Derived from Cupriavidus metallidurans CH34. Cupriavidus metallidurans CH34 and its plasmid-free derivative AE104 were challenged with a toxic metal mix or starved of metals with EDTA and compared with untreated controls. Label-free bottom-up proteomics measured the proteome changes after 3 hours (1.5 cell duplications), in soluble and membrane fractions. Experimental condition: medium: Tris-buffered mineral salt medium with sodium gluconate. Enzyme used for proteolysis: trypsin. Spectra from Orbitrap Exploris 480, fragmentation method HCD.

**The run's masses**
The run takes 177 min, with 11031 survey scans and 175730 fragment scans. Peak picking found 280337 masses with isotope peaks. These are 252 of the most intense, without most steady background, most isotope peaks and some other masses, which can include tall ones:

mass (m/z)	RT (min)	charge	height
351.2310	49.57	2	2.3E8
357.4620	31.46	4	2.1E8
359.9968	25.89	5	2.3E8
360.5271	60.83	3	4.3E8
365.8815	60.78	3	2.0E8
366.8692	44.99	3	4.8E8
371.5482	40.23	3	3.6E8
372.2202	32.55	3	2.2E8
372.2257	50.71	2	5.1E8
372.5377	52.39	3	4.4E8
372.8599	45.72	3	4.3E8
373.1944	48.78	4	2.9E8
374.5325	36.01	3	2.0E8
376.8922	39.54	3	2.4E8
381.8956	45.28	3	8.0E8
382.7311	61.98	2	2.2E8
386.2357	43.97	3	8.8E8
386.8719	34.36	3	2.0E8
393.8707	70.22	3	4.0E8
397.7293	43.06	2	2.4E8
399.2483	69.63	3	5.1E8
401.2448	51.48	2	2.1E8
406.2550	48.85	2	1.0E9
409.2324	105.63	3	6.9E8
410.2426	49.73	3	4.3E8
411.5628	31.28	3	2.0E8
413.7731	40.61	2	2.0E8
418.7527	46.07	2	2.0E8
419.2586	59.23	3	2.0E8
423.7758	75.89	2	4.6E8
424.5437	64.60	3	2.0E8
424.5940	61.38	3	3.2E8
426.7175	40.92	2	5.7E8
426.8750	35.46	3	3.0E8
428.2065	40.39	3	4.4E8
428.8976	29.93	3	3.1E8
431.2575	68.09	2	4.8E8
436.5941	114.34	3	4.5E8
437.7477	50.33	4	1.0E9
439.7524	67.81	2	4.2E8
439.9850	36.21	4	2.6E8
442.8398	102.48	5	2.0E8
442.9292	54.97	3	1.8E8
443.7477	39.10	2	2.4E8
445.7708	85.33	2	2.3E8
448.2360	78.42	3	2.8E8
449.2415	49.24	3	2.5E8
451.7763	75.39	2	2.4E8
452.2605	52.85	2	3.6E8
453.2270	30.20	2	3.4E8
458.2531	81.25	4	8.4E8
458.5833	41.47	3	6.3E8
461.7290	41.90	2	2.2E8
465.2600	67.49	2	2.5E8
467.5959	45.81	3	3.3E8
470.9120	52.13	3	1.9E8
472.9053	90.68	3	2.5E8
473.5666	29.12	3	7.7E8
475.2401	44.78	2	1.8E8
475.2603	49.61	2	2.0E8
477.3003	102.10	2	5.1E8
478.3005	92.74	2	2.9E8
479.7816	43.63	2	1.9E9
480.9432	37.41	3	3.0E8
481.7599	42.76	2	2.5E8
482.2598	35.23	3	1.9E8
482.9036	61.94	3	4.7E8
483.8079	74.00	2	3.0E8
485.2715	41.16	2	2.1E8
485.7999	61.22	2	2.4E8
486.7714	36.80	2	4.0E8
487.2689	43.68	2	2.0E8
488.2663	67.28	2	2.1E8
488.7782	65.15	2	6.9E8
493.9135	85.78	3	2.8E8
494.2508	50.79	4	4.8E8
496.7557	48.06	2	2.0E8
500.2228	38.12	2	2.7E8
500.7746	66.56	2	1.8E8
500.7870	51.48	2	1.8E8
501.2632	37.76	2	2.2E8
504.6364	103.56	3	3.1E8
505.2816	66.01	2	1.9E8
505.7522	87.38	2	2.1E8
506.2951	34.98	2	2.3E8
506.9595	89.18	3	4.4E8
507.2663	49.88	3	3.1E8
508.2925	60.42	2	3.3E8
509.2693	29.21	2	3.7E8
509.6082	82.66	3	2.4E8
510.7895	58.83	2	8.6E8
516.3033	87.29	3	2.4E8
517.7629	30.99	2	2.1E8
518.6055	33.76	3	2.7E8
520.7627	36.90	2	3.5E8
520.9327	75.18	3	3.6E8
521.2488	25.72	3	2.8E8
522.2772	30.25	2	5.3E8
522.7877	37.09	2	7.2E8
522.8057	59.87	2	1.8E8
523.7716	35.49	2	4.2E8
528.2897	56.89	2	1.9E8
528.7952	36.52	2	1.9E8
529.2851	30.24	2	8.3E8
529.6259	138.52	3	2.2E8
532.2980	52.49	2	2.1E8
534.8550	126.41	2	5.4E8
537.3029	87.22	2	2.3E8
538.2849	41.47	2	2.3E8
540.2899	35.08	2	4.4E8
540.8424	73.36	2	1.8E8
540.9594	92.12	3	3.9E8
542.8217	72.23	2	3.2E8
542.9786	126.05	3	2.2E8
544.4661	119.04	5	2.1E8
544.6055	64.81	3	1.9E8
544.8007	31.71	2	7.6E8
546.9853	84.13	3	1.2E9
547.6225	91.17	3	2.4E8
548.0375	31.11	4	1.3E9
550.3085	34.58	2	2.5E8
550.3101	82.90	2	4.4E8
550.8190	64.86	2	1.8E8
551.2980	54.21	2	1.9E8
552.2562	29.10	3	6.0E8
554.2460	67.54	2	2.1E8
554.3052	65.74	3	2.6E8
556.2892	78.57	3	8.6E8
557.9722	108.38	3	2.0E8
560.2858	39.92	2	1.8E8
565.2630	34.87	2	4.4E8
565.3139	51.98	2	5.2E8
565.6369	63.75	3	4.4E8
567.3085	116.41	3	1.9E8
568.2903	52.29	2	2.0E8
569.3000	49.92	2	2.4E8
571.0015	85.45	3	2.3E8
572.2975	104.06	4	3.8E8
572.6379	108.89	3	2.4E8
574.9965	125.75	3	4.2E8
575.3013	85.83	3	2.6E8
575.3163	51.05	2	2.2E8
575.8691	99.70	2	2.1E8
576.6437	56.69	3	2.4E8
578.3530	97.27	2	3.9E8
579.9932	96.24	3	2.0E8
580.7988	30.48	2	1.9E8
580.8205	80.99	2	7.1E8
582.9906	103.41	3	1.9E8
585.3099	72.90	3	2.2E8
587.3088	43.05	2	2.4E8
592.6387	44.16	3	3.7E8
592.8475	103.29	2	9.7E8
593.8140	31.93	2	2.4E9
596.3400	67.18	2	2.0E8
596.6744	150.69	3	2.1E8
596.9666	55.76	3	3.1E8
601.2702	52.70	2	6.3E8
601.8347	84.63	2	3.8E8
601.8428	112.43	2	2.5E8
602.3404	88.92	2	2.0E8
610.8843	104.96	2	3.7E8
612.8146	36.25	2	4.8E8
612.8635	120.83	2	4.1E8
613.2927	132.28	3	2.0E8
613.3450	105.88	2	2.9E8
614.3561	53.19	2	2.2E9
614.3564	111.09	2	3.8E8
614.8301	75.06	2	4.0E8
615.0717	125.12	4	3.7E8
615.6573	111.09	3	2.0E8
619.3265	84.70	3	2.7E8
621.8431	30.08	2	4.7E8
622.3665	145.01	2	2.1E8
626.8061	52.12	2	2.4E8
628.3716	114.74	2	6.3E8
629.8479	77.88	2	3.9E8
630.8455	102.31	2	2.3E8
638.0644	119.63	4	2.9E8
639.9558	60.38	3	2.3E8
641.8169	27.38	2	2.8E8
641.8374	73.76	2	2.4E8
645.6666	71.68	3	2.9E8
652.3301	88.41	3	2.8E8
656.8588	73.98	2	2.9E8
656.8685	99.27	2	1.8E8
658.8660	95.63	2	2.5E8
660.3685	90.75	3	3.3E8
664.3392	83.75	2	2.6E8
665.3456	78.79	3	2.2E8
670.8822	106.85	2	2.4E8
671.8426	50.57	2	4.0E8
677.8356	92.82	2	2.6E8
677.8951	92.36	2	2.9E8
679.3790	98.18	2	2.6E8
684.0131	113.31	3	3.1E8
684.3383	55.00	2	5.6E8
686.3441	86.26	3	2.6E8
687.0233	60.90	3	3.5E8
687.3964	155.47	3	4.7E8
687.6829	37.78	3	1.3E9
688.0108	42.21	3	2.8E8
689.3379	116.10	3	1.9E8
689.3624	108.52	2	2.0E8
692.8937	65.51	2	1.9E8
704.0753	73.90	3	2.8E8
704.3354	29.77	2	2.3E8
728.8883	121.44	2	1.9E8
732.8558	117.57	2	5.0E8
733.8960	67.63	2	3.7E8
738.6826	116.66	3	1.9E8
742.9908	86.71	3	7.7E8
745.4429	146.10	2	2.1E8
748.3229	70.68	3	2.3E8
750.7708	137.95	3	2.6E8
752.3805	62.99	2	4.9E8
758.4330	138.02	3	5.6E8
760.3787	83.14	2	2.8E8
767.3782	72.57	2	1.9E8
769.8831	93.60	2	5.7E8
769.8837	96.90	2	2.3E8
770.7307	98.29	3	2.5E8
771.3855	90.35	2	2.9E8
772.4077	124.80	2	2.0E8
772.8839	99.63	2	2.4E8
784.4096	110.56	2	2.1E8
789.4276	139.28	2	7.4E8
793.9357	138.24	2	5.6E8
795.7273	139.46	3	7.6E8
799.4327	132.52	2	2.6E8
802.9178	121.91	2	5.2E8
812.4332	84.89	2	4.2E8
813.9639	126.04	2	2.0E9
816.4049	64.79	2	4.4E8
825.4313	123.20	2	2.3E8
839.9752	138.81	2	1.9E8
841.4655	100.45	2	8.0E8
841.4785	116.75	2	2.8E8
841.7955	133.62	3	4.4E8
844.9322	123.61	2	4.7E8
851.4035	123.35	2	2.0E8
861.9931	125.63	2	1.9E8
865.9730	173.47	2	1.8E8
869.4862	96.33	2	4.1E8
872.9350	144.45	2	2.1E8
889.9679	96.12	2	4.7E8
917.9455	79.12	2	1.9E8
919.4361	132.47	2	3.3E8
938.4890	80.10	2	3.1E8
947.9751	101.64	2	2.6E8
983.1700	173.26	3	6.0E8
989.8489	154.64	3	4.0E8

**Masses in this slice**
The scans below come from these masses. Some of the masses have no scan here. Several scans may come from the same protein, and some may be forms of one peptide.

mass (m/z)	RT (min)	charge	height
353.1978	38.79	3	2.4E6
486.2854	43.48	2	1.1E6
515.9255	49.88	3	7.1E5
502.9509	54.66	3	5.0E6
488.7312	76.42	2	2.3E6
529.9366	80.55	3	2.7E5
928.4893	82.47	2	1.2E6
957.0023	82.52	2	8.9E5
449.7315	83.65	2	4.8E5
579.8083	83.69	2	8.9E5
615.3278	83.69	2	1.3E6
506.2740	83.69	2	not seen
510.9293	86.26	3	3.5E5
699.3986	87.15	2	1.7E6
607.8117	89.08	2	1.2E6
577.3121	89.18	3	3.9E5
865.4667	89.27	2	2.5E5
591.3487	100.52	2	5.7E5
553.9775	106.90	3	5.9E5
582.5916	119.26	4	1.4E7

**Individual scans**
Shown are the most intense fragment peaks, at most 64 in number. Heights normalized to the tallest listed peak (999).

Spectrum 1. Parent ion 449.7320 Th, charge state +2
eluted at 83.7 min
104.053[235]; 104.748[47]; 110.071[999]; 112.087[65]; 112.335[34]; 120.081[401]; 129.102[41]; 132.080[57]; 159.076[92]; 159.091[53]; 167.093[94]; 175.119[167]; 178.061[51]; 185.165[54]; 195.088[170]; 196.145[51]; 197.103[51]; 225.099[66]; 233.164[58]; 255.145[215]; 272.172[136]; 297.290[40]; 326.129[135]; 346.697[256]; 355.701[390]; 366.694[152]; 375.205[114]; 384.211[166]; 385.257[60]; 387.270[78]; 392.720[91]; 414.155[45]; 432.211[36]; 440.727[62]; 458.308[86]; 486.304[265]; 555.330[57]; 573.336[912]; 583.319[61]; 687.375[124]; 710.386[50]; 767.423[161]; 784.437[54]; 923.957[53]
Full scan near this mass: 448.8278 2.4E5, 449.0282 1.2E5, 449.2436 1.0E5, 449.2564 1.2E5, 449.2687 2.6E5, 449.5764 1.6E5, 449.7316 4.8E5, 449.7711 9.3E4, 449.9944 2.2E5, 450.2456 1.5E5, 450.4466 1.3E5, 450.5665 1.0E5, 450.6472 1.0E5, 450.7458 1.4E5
Match: MGHSTLPR (near certain)
Source protein: Glutamate synthase, 4Fe-4S protein, small subunit (gltD, Q1LI92)
Fragment assignments:
mz,ion
104.053,imm(M)
110.071,imm(H)
112.087,imm(R-NH3)
167.093,internal GH-CO
175.119,y1
195.088,internal GH
197.103,internal HS-CO
225.099,internal HS
255.145,y2-NH3
272.172,y2
326.129,b3
346.697,y6-H2O²⁺
355.701,y6²⁺
375.205,y7-H2O²⁺
384.211,y7²⁺
385.257,y3
440.727,precursor-H2O²⁺
486.304,y4
555.330,y5-H2O
573.336,y5
710.386,y6
767.423,y7

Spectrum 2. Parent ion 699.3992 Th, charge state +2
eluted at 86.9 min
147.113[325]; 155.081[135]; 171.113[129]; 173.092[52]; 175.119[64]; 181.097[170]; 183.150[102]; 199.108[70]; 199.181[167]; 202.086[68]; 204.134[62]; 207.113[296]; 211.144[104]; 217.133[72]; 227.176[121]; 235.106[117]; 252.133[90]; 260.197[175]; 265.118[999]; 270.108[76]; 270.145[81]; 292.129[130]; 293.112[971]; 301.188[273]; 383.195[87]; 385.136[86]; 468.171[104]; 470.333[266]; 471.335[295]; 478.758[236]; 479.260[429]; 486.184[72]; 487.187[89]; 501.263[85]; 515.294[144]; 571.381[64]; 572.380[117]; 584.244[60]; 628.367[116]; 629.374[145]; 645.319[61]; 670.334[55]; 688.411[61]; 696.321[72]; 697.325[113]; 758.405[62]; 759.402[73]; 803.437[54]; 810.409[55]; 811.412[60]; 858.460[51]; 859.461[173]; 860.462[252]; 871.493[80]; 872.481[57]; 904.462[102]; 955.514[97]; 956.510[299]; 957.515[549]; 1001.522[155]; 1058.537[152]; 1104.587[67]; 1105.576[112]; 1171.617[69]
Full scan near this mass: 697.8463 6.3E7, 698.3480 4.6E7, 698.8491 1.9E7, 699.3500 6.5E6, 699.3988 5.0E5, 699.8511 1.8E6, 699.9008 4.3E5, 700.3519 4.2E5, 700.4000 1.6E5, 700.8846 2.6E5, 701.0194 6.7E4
Match: ILLGPGGFQPATAR (very likely)
Source protein: Transcriptional regulator, LysR-family (Rmet_0138, Q1LS52)
Fragment assignments:
mz,ion
175.119,y1
199.181,a2
227.176,b2
501.263,y10²⁺
515.294,y5
904.462,y9
1001.522,y10
1058.537,y11
1171.617,y12
Probably co-isolated: YEFPGDDTPIIK, charge 2, m/z 697.85; its peaks: y1 147.113, y2 260.197, b2 293.112, y4 470.333, y5 571.381, y8 858.460, y9 955.514

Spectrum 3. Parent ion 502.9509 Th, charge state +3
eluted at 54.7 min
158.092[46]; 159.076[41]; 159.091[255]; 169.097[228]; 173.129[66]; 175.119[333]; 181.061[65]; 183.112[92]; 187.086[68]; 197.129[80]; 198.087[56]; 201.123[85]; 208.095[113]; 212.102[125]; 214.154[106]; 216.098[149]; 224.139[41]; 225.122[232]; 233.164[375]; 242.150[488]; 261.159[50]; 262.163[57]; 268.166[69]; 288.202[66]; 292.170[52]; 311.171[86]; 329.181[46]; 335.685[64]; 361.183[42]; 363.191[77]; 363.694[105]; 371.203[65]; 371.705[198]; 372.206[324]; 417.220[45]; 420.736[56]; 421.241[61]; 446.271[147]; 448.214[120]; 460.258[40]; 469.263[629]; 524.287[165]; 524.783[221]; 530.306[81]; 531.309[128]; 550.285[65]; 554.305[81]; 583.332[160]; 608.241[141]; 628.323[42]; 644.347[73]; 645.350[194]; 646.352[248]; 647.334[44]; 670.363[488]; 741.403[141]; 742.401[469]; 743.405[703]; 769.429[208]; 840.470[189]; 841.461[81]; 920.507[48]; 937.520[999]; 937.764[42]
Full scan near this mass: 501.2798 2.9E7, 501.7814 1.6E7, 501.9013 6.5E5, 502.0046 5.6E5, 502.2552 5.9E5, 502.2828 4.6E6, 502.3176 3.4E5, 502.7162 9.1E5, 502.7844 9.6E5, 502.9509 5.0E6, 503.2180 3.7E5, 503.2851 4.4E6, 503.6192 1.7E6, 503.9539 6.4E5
Match: LQLSQPAVSHSLAR (near certain)
Source protein: Transcriptional regulator, LysR-family (Rmet_0138, Q1LS52)
Fragment assignments:
mz,ion
158.092,y1-NH3
169.097,internal PA
173.129,internal LS-CO
175.119,y1
183.112,internal LS-H2O
198.087,internal SQ-H2O
201.123,internal LS
214.154,a2
216.098,internal SQ
224.139,b2-H2O
225.122,b2-NH3
242.150,b2
268.166,internal PAV
292.170,y5²⁺
311.171,internal QLS-H2O
329.181,internal QLS
335.685,y6²⁺
420.736,y8²⁺
446.271,y4
460.258,y9-H2O²⁺
469.263,y9²⁺
524.287,y10-H2O²⁺
524.783,y10-NH3²⁺
583.332,y5
670.363,y6
769.429,y7
840.470,y8
937.520,y9

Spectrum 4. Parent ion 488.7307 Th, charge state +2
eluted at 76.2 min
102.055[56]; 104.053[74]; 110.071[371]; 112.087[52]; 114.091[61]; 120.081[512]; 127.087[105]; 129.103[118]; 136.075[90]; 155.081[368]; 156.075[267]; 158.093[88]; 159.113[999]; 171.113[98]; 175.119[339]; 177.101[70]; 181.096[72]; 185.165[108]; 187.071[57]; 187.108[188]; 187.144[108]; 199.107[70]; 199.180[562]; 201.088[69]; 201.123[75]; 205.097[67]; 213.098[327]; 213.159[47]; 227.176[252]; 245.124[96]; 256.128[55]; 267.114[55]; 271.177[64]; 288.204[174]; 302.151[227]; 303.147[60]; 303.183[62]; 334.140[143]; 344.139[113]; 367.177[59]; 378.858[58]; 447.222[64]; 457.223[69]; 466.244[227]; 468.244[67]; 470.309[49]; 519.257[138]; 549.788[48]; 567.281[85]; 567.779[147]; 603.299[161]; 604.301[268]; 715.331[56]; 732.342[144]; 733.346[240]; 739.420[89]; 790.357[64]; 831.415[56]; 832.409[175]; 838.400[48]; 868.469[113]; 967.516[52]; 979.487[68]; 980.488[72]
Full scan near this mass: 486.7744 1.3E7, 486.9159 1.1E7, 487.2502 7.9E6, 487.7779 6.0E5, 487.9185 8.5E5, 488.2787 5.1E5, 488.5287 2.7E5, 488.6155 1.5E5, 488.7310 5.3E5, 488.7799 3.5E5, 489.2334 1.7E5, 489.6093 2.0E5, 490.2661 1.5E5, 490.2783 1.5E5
Match: SVDAFLMGH (very likely)
Source protein: Glutamate synthase, 4Fe-4S protein, small subunit (gltD, Q1LI92)
Fragment assignments:
mz,ion
104.053,imm(M)
110.071,imm(H)
120.081,imm(F)
156.075,y1
159.113,a2
187.108,b2
213.098,y2
334.140,internal DAF
344.139,y3
447.222,internal DAFL
457.223,y4
790.357,y7

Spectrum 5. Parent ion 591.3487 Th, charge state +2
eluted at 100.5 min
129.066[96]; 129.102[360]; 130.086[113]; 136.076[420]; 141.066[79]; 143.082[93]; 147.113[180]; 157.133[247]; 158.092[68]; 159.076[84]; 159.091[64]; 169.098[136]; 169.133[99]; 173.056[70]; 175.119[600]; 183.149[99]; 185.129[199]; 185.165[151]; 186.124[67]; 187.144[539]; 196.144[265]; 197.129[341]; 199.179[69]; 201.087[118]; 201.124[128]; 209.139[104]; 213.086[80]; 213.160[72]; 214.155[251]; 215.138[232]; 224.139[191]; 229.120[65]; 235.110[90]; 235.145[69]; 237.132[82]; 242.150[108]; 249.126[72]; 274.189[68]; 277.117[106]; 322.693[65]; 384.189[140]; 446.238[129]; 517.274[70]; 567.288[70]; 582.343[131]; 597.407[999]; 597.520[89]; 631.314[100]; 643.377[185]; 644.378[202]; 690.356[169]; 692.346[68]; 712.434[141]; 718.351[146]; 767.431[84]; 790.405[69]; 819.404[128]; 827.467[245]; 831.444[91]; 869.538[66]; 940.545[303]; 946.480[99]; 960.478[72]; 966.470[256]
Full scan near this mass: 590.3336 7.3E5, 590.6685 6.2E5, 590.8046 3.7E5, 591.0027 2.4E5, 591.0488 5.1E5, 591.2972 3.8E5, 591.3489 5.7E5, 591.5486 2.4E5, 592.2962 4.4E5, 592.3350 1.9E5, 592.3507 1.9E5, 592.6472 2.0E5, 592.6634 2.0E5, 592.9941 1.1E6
Match: QLLDDPLLVR (near certain)
Source protein: Transcriptional regulator, LysR-family (Rmet_0138, Q1LS52)
Fragment assignments:
mz,ion
158.092,y1-NH3
175.119,y1
214.155,a2
224.139,b2-H2O
242.150,b2
274.189,y2
582.343,precursor-H2O²⁺
597.407,y5
712.434,y6
827.467,y7
940.545,y8

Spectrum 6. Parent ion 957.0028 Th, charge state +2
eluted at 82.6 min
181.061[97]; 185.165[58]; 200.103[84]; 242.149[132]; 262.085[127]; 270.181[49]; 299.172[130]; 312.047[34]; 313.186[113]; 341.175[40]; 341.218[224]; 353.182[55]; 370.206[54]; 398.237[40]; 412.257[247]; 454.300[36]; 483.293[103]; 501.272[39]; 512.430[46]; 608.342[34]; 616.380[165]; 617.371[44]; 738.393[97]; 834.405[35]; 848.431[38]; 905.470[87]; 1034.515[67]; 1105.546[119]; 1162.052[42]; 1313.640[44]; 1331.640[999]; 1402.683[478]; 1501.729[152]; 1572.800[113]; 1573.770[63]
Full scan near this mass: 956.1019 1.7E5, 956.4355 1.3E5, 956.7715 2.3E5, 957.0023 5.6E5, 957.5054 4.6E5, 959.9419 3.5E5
Match: VLQAVAPEAESSDAISLRG (very likely)
Source protein: Transcriptional regulator, LysR-family (Rmet_0138, Q1LS52)
Fragment assignments:
mz,ion
185.165,a2
200.103,internal QA
242.149,internal LQ
299.172,internal QAV
313.186,internal LQA
341.218,b3
370.206,internal QAVA
412.257,b4
616.380,y6
905.470,y9
1034.515,y10
1105.546,y11
1313.640,y13-H2O
1331.640,y13
1402.683,y14
1572.800,y16

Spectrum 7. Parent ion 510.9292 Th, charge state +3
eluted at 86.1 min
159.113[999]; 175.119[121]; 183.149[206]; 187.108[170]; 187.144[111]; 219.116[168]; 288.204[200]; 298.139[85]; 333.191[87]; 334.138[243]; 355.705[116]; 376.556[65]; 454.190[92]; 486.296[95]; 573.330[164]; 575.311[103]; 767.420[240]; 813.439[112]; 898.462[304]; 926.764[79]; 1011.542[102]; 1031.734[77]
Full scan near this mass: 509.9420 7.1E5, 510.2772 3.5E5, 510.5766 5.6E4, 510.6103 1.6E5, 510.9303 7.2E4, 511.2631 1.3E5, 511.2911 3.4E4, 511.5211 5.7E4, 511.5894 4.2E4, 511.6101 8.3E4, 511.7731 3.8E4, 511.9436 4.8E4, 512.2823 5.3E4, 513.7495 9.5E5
Against scan 4, the neutral mass is about 554.32 Da heavier. Shared peaks include that scan's b2. Shifted by that mass: scan 4's y2 to 767.420 (y7 here), y3 to 898.462 (y8 here), y4 to 1011.542 (y9 here).
Match: SVDAFLMGHSTLPR (near certain)
Source protein: Glutamate synthase, 4Fe-4S protein, small subunit (gltD, Q1LI92)
Fragment assignments:
mz,ion
159.113,a2
175.119,y1
187.108,b2
334.138,internal DAF
355.705,y6²⁺
486.296,y4
573.330,y5
767.420,y7
898.462,y8
1011.542,y9

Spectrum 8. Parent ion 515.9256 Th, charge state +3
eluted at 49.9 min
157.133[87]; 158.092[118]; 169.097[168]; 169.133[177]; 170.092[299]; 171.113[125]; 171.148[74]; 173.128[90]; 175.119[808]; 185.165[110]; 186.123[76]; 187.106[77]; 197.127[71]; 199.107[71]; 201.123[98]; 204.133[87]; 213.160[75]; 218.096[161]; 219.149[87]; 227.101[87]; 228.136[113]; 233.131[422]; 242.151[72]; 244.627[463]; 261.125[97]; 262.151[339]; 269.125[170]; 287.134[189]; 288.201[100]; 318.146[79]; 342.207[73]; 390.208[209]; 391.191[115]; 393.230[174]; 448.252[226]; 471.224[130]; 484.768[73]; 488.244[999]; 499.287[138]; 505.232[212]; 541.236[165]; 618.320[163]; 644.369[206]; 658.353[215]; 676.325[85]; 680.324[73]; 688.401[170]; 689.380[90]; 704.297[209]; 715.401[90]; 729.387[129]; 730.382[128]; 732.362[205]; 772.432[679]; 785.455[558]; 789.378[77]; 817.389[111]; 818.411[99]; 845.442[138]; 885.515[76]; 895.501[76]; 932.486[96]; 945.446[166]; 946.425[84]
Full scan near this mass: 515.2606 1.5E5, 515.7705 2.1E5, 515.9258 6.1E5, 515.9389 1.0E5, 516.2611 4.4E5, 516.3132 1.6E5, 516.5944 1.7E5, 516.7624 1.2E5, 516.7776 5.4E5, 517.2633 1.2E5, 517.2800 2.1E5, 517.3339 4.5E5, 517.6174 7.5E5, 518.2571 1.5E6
Match: SSTGHAYLAGLPESR (near certain)
Source protein: Transcriptional regulator, IclR family (Rmet_4222, Q1LFI7)
Fragment assignments:
mz,ion
158.092,y1-NH3
175.119,y1
242.151,internal LAG
244.627,y4²⁺
262.151,y2
391.191,y3
471.224,y4-NH3
488.244,y4
541.236,b6
658.353,y6
704.297,b7
729.387,y7
817.389,b8
945.446,b10
Probably co-isolated: VSLNLDGTGR, charge 2, m/z 516.28; its peaks: b2 187.106, y4 390.208, y6 618.320, y7 732.362, y8 845.442

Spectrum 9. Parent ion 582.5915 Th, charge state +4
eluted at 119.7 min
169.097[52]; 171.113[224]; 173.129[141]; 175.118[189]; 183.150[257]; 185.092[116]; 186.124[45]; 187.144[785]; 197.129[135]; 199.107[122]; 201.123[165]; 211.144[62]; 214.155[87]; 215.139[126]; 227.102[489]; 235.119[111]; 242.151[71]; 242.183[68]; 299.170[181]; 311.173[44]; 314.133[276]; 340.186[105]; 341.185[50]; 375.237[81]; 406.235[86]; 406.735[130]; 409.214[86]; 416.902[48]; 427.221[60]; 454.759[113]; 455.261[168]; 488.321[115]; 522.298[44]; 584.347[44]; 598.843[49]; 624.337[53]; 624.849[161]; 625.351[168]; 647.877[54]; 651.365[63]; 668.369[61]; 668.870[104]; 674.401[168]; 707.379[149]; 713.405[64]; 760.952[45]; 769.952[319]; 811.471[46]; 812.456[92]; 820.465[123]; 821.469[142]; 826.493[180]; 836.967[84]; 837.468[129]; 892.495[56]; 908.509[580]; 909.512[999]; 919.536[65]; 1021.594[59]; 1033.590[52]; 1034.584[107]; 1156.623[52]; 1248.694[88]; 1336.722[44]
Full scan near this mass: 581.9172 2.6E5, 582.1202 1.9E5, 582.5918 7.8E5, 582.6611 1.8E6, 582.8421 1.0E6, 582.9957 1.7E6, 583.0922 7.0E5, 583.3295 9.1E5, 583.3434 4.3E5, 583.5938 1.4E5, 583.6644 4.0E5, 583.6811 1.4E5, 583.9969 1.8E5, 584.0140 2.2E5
Match: unassigned

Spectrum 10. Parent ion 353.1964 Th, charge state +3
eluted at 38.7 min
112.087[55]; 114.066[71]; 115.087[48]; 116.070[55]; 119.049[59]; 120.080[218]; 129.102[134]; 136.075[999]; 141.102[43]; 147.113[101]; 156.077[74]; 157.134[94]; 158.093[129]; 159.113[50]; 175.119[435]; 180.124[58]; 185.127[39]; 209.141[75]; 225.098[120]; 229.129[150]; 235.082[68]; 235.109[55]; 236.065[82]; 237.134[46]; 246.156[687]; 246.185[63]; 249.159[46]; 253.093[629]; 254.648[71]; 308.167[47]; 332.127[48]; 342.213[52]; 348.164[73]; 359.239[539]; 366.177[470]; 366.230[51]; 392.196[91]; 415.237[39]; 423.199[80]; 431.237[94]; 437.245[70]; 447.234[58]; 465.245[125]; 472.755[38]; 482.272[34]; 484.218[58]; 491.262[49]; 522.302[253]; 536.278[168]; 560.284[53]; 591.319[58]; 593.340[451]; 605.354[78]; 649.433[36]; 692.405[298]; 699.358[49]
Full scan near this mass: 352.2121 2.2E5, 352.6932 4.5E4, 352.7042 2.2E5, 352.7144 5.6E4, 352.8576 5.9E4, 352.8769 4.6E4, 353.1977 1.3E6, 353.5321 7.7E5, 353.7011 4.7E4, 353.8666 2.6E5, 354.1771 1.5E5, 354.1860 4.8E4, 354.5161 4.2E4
Match: LDHVAYLAR (near certain)
Source protein: Transcriptional regulator, LysR-family (Rmet_0138, Q1LS52)
Fragment assignments:
mz,ion
112.087,imm(R-NH3)
136.075,imm(Y)
157.134,internal LA-CO
158.093,y1-NH3
175.119,y1
180.124,y3²⁺
185.127,internal LA
209.141,internal HV-CO
225.098,internal DH-CO
229.129,y2-NH3
235.109,internal AY
237.134,internal HV
246.156,y2
253.093,internal DH
342.213,y3-NH3
348.164,b3-H2O
359.239,y3
366.177,b3
415.237,y7²⁺
423.199,internal DHVA
447.234,b4-H2O
465.245,b4
472.755,y8²⁺
522.302,y4
536.278,b5
593.340,y5
692.405,y6

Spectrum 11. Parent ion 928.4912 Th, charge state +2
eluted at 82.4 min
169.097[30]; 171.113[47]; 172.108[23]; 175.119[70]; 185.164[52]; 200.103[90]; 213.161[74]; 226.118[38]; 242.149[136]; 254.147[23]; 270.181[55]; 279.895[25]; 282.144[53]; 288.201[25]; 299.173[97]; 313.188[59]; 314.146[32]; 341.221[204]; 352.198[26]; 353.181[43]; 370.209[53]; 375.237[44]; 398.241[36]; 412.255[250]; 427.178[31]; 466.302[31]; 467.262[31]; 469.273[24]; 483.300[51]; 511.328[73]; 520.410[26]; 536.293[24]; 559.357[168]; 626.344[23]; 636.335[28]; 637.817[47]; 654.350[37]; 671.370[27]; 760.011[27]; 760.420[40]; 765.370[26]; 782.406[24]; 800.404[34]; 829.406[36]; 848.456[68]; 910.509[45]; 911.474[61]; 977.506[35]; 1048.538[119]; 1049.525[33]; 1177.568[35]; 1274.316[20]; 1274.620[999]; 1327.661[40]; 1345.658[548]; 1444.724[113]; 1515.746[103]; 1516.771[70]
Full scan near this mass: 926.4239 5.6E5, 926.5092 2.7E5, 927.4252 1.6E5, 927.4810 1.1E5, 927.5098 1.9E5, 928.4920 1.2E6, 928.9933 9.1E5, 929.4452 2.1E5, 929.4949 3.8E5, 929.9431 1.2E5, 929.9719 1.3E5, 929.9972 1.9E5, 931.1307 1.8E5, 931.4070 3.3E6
Against scan 6, the neutral mass is about 57.02 Da lighter. Recurring here: scan 6's b3 and b4. Shifted by that mass: scan 6's y6 to 559.357 (y5 here), y9 to 848.456 (y8 here), y10 to 977.506 (y9 here), y11 to 1048.538 (y10 here), y13 to 1274.620 (y12 here).
Match: VLQAVAPEAESSDAISLR (near certain)
Source protein: Transcriptional regulator, LysR-family (Rmet_0138, Q1LS52)
Fragment assignments:
mz,ion
169.097,internal AP
171.113,internal AV
172.108,internal QA-CO
175.119,y1
185.164,a2
200.103,internal QA
213.161,b2
242.149,internal LQ
288.201,y2
299.173,internal QAV
313.188,internal LQA
341.221,b3
370.209,internal QAVA
375.237,y3
412.255,b4
511.328,b5
559.357,y5
637.817,y12²⁺
848.456,y8
977.506,y9
1048.538,y10
1177.568,y11
1274.620,y12
1327.661,y13-H2O
1345.658,y13
1444.724,y14
1515.746,y15

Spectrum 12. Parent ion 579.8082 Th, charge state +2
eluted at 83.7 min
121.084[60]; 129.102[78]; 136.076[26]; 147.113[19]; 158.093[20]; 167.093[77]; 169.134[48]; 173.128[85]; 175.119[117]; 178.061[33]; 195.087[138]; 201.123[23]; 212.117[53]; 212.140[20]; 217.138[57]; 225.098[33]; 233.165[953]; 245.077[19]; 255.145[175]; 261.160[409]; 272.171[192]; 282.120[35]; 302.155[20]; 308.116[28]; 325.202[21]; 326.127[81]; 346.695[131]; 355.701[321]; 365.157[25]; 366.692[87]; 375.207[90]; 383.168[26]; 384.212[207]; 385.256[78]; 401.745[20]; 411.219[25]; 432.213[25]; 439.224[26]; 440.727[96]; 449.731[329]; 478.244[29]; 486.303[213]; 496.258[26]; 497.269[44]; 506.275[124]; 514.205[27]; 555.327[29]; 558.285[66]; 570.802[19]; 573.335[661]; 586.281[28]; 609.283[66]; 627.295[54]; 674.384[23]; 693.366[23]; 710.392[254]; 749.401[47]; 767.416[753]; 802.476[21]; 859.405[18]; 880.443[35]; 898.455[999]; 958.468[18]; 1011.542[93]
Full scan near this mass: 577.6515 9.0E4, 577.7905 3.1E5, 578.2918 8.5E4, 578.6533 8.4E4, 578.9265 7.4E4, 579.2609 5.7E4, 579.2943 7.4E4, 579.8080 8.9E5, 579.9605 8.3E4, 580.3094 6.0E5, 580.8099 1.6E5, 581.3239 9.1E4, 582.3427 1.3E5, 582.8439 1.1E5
Compared with scan 1, this peptide measures about 260.15 Da heavier. Recurring here: scan 1's y2, y3, y4, y5, y6, y6²⁺, y7 and y7²⁺. Moved by the same mass: that scan's b3 to 586.281 (b5 here).
Match: FLMGHSTLPR (near certain)
Source protein: Glutamate synthase, 4Fe-4S protein, small subunit (gltD, Q1LI92)
Fragment assignments:
mz,ion
158.093,y1-NH3
167.093,internal GH-CO
175.119,y1
195.087,internal GH
225.098,internal HS
233.165,a2
255.145,y2-NH3
261.160,b2
272.171,y2
282.120,internal GHS
302.155,internal LMG
326.127,internal MGH
346.695,y6-H2O²⁺
355.701,y6²⁺
375.207,y7-H2O²⁺
383.168,internal GHST
384.212,y7²⁺
385.256,y3
440.727,y8-H2O²⁺
449.731,y8²⁺
486.303,y4
497.269,y9-H2O²⁺
506.275,y9²⁺
555.327,y5-H2O
558.285,a5
570.802,precursor-H2O²⁺
573.335,y5
586.281,b5
693.366,y6-NH3
710.392,y6
749.401,y7-H2O
767.416,y7
880.443,y8-H2O
898.455,y8
1011.542,y9

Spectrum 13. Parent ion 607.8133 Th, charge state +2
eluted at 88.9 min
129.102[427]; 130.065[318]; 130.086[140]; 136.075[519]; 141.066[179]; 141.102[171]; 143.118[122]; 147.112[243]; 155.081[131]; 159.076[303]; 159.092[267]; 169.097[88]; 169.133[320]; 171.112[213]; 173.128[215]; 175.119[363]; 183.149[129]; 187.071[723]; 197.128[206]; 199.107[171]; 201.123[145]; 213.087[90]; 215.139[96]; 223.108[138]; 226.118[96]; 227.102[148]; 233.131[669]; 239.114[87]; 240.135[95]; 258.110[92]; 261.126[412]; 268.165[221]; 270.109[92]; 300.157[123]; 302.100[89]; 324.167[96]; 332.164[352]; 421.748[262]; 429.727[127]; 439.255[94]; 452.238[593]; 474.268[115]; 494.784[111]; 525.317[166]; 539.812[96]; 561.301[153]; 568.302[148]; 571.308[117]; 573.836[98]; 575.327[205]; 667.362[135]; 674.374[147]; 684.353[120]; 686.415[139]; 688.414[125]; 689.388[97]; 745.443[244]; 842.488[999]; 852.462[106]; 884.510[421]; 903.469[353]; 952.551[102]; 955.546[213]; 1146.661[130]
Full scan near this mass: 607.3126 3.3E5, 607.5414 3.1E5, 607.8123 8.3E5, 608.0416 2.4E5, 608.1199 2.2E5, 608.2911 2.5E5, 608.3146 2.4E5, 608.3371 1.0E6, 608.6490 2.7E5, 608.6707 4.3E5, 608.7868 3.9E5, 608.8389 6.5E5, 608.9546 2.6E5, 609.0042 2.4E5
Match: ADADPGLTWLR (near certain)
Source protein: Transcriptional regulator, LysR-family (Rmet_0138, Q1LS52)
Fragment assignments:
mz,ion
159.076,a2
159.092,imm(W)
175.119,y1
187.071,b2
258.110,b3
268.165,internal PGL
270.109,internal DPG
302.100,internal DAD
421.748,y7²⁺
575.327,y4
688.414,y5
745.443,y6
842.488,y7

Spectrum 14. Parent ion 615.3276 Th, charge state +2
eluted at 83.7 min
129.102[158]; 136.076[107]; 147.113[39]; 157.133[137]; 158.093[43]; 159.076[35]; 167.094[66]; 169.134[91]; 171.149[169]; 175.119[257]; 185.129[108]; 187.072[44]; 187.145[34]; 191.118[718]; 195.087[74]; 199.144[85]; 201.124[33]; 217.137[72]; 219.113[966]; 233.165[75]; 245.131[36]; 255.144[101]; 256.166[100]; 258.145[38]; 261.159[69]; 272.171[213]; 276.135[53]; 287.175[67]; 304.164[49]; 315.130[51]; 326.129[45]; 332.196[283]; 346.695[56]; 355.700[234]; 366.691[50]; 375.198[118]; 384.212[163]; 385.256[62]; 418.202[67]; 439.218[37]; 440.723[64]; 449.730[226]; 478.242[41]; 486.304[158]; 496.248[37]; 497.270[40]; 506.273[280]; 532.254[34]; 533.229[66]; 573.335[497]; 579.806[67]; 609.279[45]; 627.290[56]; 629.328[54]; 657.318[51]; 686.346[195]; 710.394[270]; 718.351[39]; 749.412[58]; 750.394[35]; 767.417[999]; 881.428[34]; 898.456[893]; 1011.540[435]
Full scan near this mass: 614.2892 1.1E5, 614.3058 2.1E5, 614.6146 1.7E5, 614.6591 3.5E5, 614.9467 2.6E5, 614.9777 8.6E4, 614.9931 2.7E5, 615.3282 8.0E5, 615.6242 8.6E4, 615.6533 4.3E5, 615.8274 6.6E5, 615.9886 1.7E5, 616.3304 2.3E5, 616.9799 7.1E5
Against scan 12, this peptide measures about 71.04 Da heavier. The two peak together, so the shorter may have broken off the longer in the ion source. Recurring here: that scan's y6, y6²⁺, y7, y7²⁺, y8, y8²⁺, y9 and y9²⁺. Shifted by that mass: scan 12's b2 to 332.196 (b3 here), b5 to 657.318 (b6 here).
Match: AFLMGHSTLPR (near certain)
Source protein: Glutamate synthase, 4Fe-4S protein, small subunit (gltD, Q1LI92)
Fragment assignments:
mz,ion
158.093,y1-NH3
167.094,internal GH-CO
175.119,y1
191.118,a2
195.087,internal GH
217.137,internal LM-CO
219.113,b2
233.165,internal FL-CO
245.131,internal LM
255.144,y2-NH3
261.159,internal FL
272.171,y2
287.175,y5²⁺
326.129,internal MGH
332.196,b3
346.695,y6-H2O²⁺
355.700,y6²⁺
384.212,y7²⁺
385.256,y3
440.723,y8-H2O²⁺
449.730,y8²⁺
486.304,y4
497.270,y9-H2O²⁺
506.273,y9²⁺
573.335,y5
579.806,y10²⁺
657.318,b6
710.394,y6
749.412,y7-H2O
750.394,y7-NH3
767.417,y7
881.428,y8-NH3
898.456,y8
1011.540,y9

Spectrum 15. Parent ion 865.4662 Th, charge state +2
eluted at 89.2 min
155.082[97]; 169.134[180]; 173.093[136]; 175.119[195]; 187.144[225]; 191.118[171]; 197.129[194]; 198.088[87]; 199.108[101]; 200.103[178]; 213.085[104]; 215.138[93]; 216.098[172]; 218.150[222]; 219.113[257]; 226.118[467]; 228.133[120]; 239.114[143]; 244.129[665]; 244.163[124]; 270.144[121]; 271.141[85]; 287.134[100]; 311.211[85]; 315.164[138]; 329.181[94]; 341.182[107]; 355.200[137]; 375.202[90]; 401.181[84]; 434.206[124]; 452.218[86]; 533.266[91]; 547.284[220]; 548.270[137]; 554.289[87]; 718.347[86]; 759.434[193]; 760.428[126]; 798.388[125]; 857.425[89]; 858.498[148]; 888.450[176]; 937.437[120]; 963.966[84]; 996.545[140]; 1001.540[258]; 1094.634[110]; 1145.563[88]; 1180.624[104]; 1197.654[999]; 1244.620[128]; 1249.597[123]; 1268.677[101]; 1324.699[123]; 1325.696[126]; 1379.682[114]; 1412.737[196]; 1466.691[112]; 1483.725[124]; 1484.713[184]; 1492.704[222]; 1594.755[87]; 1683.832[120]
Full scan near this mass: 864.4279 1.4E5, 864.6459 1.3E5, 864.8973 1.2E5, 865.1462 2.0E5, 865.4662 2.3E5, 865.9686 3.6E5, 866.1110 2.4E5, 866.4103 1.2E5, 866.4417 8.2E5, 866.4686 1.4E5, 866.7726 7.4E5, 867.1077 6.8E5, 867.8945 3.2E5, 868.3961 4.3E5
Match: AFVSGAPVLSNAQLAER (near certain)
Source protein: Transcriptional regulator, IclR family (Rmet_4222, Q1LFI7)
Fragment assignments:
mz,ion
175.119,y1
191.118,a2
198.088,internal SGA-H2O
216.098,internal SGA
219.113,b2
226.118,internal GAP
244.129,internal VSG
287.134,y2-NH3
315.164,internal LSN
375.202,y3
533.266,b6
888.450,y8
1001.540,y9
1180.624,y11-NH3
1197.654,y11
1268.677,y12
1325.696,y13
1412.737,y14

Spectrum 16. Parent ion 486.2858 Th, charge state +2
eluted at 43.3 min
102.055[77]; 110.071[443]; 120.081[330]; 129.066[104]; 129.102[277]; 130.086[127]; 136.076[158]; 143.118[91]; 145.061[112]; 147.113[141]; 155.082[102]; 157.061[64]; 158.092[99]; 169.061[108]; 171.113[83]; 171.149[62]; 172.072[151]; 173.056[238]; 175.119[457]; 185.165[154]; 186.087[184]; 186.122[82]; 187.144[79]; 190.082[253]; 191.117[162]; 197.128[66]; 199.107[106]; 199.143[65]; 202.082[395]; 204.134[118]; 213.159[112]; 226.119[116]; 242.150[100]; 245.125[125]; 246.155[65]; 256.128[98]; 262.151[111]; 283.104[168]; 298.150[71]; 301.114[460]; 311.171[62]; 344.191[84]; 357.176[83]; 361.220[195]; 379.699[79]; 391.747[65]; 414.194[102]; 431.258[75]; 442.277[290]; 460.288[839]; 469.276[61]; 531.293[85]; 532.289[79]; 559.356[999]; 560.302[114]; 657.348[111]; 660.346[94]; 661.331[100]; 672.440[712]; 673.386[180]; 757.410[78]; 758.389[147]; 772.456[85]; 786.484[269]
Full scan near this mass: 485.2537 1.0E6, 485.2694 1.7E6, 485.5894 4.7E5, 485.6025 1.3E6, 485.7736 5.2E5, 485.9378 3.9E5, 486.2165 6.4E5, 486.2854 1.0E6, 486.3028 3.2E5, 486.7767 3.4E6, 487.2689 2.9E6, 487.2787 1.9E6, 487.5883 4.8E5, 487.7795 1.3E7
Match: GQGGLVLTAR (near certain)
Source protein: Transcriptional regulator, LysR-family (Rmet_0138, Q1LS52)
Fragment assignments:
mz,ion
158.092,a2
169.061,b2-NH3
175.119,y1
186.087,b2
246.155,y2
283.104,b4-NH3
442.277,y4-H2O
460.288,y4
559.356,y5
672.440,y6
786.484,y8
Probably co-isolated: SNVIENLGK, charge 2, m/z 487.27; its peaks: y1 147.113, b2 202.082, y2 204.134, y4 431.258, y5 560.302, y6 673.386, y7 772.456

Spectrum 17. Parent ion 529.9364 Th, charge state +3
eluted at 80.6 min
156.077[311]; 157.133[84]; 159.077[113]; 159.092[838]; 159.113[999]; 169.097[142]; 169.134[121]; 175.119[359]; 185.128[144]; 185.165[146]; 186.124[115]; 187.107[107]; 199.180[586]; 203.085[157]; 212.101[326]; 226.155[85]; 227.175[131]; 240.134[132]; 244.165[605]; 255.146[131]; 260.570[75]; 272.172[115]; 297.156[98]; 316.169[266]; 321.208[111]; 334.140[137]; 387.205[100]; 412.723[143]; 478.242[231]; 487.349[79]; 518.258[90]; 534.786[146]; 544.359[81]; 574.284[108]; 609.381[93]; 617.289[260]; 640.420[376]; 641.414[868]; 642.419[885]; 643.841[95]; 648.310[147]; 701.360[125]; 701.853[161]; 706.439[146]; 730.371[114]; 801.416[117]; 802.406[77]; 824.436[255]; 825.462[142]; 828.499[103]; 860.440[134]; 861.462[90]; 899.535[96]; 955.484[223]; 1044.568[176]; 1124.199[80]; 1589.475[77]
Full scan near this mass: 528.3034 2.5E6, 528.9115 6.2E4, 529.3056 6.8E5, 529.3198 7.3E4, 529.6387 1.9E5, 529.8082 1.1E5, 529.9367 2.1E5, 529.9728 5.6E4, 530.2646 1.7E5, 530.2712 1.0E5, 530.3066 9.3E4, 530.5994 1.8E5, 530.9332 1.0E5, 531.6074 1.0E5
Compared with scan 7, the neutral mass is about 57.02 Da heavier. Shared peaks include scan 7's b2 and y1. Shifted by that mass: scan 7's y7 to 824.436, y8 to 955.484.
Match: SVDAFLMGH[+57.0215]STLPR (likely)
Source protein: Glutamate synthase, 4Fe-4S protein, small subunit (gltD, Q1LI92), if the peptide is right
Fragment assignments:
mz,ion
159.113,a2
169.097,b2-H2O
175.119,y1
187.107,b2
255.146,y2-NH3
272.172,y2
334.140,internal DAF
412.723,y7²⁺
478.242,y8²⁺
534.786,y9²⁺
643.841,y11²⁺
701.360,y12²⁺
824.436,y7
955.484,y8

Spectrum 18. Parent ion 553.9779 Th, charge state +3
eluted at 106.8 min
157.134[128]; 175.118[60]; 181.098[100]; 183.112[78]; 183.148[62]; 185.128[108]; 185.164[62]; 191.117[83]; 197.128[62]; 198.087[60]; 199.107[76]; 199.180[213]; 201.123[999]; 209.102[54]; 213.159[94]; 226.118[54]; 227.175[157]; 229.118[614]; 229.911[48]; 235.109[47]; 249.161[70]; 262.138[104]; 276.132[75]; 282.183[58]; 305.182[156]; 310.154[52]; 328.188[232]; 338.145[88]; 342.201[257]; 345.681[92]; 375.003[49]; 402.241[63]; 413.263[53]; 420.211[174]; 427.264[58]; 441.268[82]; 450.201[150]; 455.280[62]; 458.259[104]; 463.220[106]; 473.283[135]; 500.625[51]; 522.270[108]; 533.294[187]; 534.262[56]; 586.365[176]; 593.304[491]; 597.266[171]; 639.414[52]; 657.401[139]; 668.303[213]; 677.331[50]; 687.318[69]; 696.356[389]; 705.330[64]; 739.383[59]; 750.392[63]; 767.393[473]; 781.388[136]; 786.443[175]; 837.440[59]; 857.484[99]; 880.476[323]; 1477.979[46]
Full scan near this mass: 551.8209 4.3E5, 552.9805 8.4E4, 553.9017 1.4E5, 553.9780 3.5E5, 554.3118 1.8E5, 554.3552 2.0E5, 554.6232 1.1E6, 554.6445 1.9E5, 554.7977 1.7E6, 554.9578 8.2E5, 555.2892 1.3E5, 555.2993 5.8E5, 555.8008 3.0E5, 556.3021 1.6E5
Match: AHELAAPLAEALAQVR (near certain)
Source protein: Transcriptional regulator, LysR-family (Rmet_0138, Q1LS52)
Fragment assignments:
mz,ion
175.118,y1
209.102,b2
226.118,b4²⁺
310.154,a3
338.145,b3
345.681,b7²⁺
402.241,y3
473.283,y4
522.270,b5
586.365,y5
593.304,b6
657.401,y6
786.443,y7
857.484,y8
Probably co-isolated: DLLAYLDASK, charge 2, m/z 554.80; its peaks: b2 229.118, y3 305.182, b3 342.201, y4 420.211, y5 533.294, y6 696.356, y7 767.393, y8 880.476

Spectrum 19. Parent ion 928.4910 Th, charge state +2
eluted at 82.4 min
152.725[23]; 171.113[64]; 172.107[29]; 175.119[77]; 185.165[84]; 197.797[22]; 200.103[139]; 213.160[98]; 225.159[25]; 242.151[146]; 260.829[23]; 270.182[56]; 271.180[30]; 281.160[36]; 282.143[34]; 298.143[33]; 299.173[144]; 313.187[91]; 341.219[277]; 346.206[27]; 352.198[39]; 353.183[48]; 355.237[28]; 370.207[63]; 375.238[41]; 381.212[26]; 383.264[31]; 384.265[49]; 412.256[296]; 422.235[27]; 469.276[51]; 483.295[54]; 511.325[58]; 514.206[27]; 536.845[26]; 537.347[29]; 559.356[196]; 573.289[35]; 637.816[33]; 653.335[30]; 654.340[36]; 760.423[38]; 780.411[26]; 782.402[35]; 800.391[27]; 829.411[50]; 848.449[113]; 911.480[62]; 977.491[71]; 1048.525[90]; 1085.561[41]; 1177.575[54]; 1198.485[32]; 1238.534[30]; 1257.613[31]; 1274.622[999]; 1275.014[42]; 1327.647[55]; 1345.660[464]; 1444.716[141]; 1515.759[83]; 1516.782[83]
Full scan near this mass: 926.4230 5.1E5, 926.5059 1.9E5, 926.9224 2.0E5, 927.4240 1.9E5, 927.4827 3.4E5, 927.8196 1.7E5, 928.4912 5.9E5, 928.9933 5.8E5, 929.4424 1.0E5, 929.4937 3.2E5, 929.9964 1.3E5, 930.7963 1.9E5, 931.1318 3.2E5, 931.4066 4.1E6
The same precursor as scan 11 and at about the same time. Shared peaks include scan 11's y8, y9, y10, y11, y12, y12²⁺, y13 and y15.
Match: VLQAVAPEAESSDAISLR (near certain)
Source protein: Transcriptional regulator, LysR-family (Rmet_0138, Q1LS52)
Fragment assignments:
mz,ion
171.113,internal AV
172.107,internal QA-CO
175.119,y1
185.165,a2
200.103,internal QA
213.160,b2
242.151,internal LQ
271.180,y2-NH3
299.173,internal QAV
313.187,internal LQA
341.219,b3
370.207,internal QAVA
375.238,y3
412.256,b4
511.325,b5
559.356,y5
637.816,y12²⁺
848.449,y8
977.491,y9
1048.525,y10
1177.575,y11
1274.622,y12
1327.647,y13-H2O
1345.660,y13
1515.759,y15

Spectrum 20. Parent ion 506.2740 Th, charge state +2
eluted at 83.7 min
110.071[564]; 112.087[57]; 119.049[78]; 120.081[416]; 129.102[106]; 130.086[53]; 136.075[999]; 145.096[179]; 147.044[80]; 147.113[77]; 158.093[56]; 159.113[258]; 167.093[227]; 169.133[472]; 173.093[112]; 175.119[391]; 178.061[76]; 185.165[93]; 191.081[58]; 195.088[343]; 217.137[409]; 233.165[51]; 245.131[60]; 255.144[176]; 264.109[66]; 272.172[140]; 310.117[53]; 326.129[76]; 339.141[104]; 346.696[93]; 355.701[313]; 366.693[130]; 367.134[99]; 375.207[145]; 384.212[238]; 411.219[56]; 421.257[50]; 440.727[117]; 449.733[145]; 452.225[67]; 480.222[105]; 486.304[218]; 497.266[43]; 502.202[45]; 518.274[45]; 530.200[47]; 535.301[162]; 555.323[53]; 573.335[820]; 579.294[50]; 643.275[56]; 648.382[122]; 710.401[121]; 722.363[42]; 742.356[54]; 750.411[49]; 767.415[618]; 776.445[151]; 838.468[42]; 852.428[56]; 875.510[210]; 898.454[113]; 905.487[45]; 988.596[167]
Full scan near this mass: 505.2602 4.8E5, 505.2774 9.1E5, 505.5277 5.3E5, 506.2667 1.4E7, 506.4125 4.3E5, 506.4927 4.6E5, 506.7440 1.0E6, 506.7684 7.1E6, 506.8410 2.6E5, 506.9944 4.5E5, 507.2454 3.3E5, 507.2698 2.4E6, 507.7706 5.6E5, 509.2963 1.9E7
Relative to scan 1, this peptide measures about 113.08 Da heavier. Shared peaks include scan 1's y1, y2, y4, y5, y6, y6²⁺, y7 and y7²⁺.
Match: LMGHSTLPR (near certain)
Source protein: Glutamate synthase, 4Fe-4S protein, small subunit (gltD, Q1LI92)
Fragment assignments:
mz,ion
110.071,imm(H)
112.087,imm(R-NH3)
158.093,y1-NH3
167.093,internal GH-CO
175.119,y1
195.088,internal GH
217.137,a2
245.131,b2
255.144,y2-NH3
272.172,y2
326.129,internal MGH
346.696,y6-H2O²⁺
355.701,y6²⁺
375.207,y7-H2O²⁺
384.212,y7²⁺
440.727,y8-H2O²⁺
449.733,y8²⁺
486.304,y4
497.266,precursor-H2O²⁺
555.323,y5-H2O
573.335,y5
710.401,y6
722.363,b7-H2O
767.415,y7
898.454,y8

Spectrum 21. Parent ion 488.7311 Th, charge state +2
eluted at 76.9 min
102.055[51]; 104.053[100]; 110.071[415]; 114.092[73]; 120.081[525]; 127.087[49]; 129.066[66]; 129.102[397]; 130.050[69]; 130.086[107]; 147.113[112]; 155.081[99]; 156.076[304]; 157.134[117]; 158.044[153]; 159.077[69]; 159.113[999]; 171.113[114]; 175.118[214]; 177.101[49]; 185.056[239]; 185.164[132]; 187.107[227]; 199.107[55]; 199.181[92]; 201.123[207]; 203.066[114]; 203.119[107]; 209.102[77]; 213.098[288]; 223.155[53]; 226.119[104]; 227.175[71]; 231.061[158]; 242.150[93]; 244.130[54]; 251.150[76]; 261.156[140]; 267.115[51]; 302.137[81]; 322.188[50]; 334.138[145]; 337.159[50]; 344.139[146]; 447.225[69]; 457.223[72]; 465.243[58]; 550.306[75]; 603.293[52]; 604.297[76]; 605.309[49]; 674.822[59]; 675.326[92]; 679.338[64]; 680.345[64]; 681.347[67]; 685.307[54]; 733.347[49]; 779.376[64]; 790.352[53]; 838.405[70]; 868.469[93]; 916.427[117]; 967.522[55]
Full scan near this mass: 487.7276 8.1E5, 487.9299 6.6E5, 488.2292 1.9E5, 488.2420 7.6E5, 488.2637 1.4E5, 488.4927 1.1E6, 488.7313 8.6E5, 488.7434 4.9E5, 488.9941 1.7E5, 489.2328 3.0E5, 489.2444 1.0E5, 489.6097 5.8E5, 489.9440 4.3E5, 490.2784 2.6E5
The same precursor as scan 4. The peaks in common include that scan's b2, y1, y2, y3, y4 and y7.
Match: SVDAFLMGH (near certain)
Source protein: Glutamate synthase, 4Fe-4S protein, small subunit (gltD, Q1LI92)
Fragment assignments:
mz,ion
104.053,imm(M)
110.071,imm(H)
120.081,imm(F)
156.076,y1
159.113,a2
187.107,b2
213.098,y2
302.137,b3
334.138,internal DAF
344.139,y3
447.225,internal DAFL
457.223,y4
604.297,y5
675.326,y6
790.352,y7

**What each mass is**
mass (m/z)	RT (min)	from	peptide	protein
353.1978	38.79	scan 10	LDHVAYLAR	Transcriptional regulator, LysR-family (Q1LS52)
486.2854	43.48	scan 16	GQGGLVLTAR	Transcriptional regulator, LysR-family (Q1LS52)
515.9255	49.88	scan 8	SSTGHAYLAGLPESR	Transcriptional regulator, IclR family (Q1LFI7)
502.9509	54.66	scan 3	LQLSQPAVSHSLAR	Transcriptional regulator, LysR-family (Q1LS52)
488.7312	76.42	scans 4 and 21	SVDAFLMGH	gltD
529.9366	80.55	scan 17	SVDAFLMGH[+57.0215]STLPR (uncertain)	gltD, if the peptide is right
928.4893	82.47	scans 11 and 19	VLQAVAPEAESSDAISLR	Transcriptional regulator, LysR-family (Q1LS52)
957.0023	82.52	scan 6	VLQAVAPEAESSDAISLRG	Transcriptional regulator, LysR-family (Q1LS52)
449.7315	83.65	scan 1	MGHSTLPR	gltD
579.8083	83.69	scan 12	FLMGHSTLPR	gltD
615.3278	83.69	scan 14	AFLMGHSTLPR	gltD
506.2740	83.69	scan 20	LMGHSTLPR	gltD
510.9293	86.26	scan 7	SVDAFLMGHSTLPR	gltD
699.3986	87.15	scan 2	ILLGPGGFQPATAR	Transcriptional regulator, LysR-family (Q1LS52)
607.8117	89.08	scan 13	ADADPGLTWLR	Transcriptional regulator, LysR-family (Q1LS52)
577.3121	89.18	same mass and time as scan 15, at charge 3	AFVSGAPVLSNAQLAER	Transcriptional regulator, IclR family (Q1LFI7)
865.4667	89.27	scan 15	AFVSGAPVLSNAQLAER	Transcriptional regulator, IclR family (Q1LFI7)
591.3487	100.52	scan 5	QLLDDPLLVR	Transcriptional regulator, LysR-family (Q1LS52)
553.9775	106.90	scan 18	AHELAAPLAEALAQVR	Transcriptional regulator, LysR-family (Q1LS52)
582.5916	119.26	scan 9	unassigned	-

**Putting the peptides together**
- Scans 1, 4, 7, 12, 14, 20 and 21: 6 peptides of Glutamate synthase, 4Fe-4S protein, small subunit (gltD, Q1LI92). These scans cover residues 474-487 of its 487 residues. Scan 17 may belong here too.
- Scans 2, 3, 5, 6, 10, 11, 13, 16, 18 and 19: 9 peptides of Transcriptional regulator, LysR-family (Rmet_0138, Q1LS52). These scans cover residues 31-44, 47-96, 186-194, 280-290 and 293-311 of its 311 residues.
- Scans 8 and 15: 2 peptides of Transcriptional regulator, IclR family (Rmet_4222, Q1LFI7). These scans cover residues 30-46 and 152-166 of its 266 residues.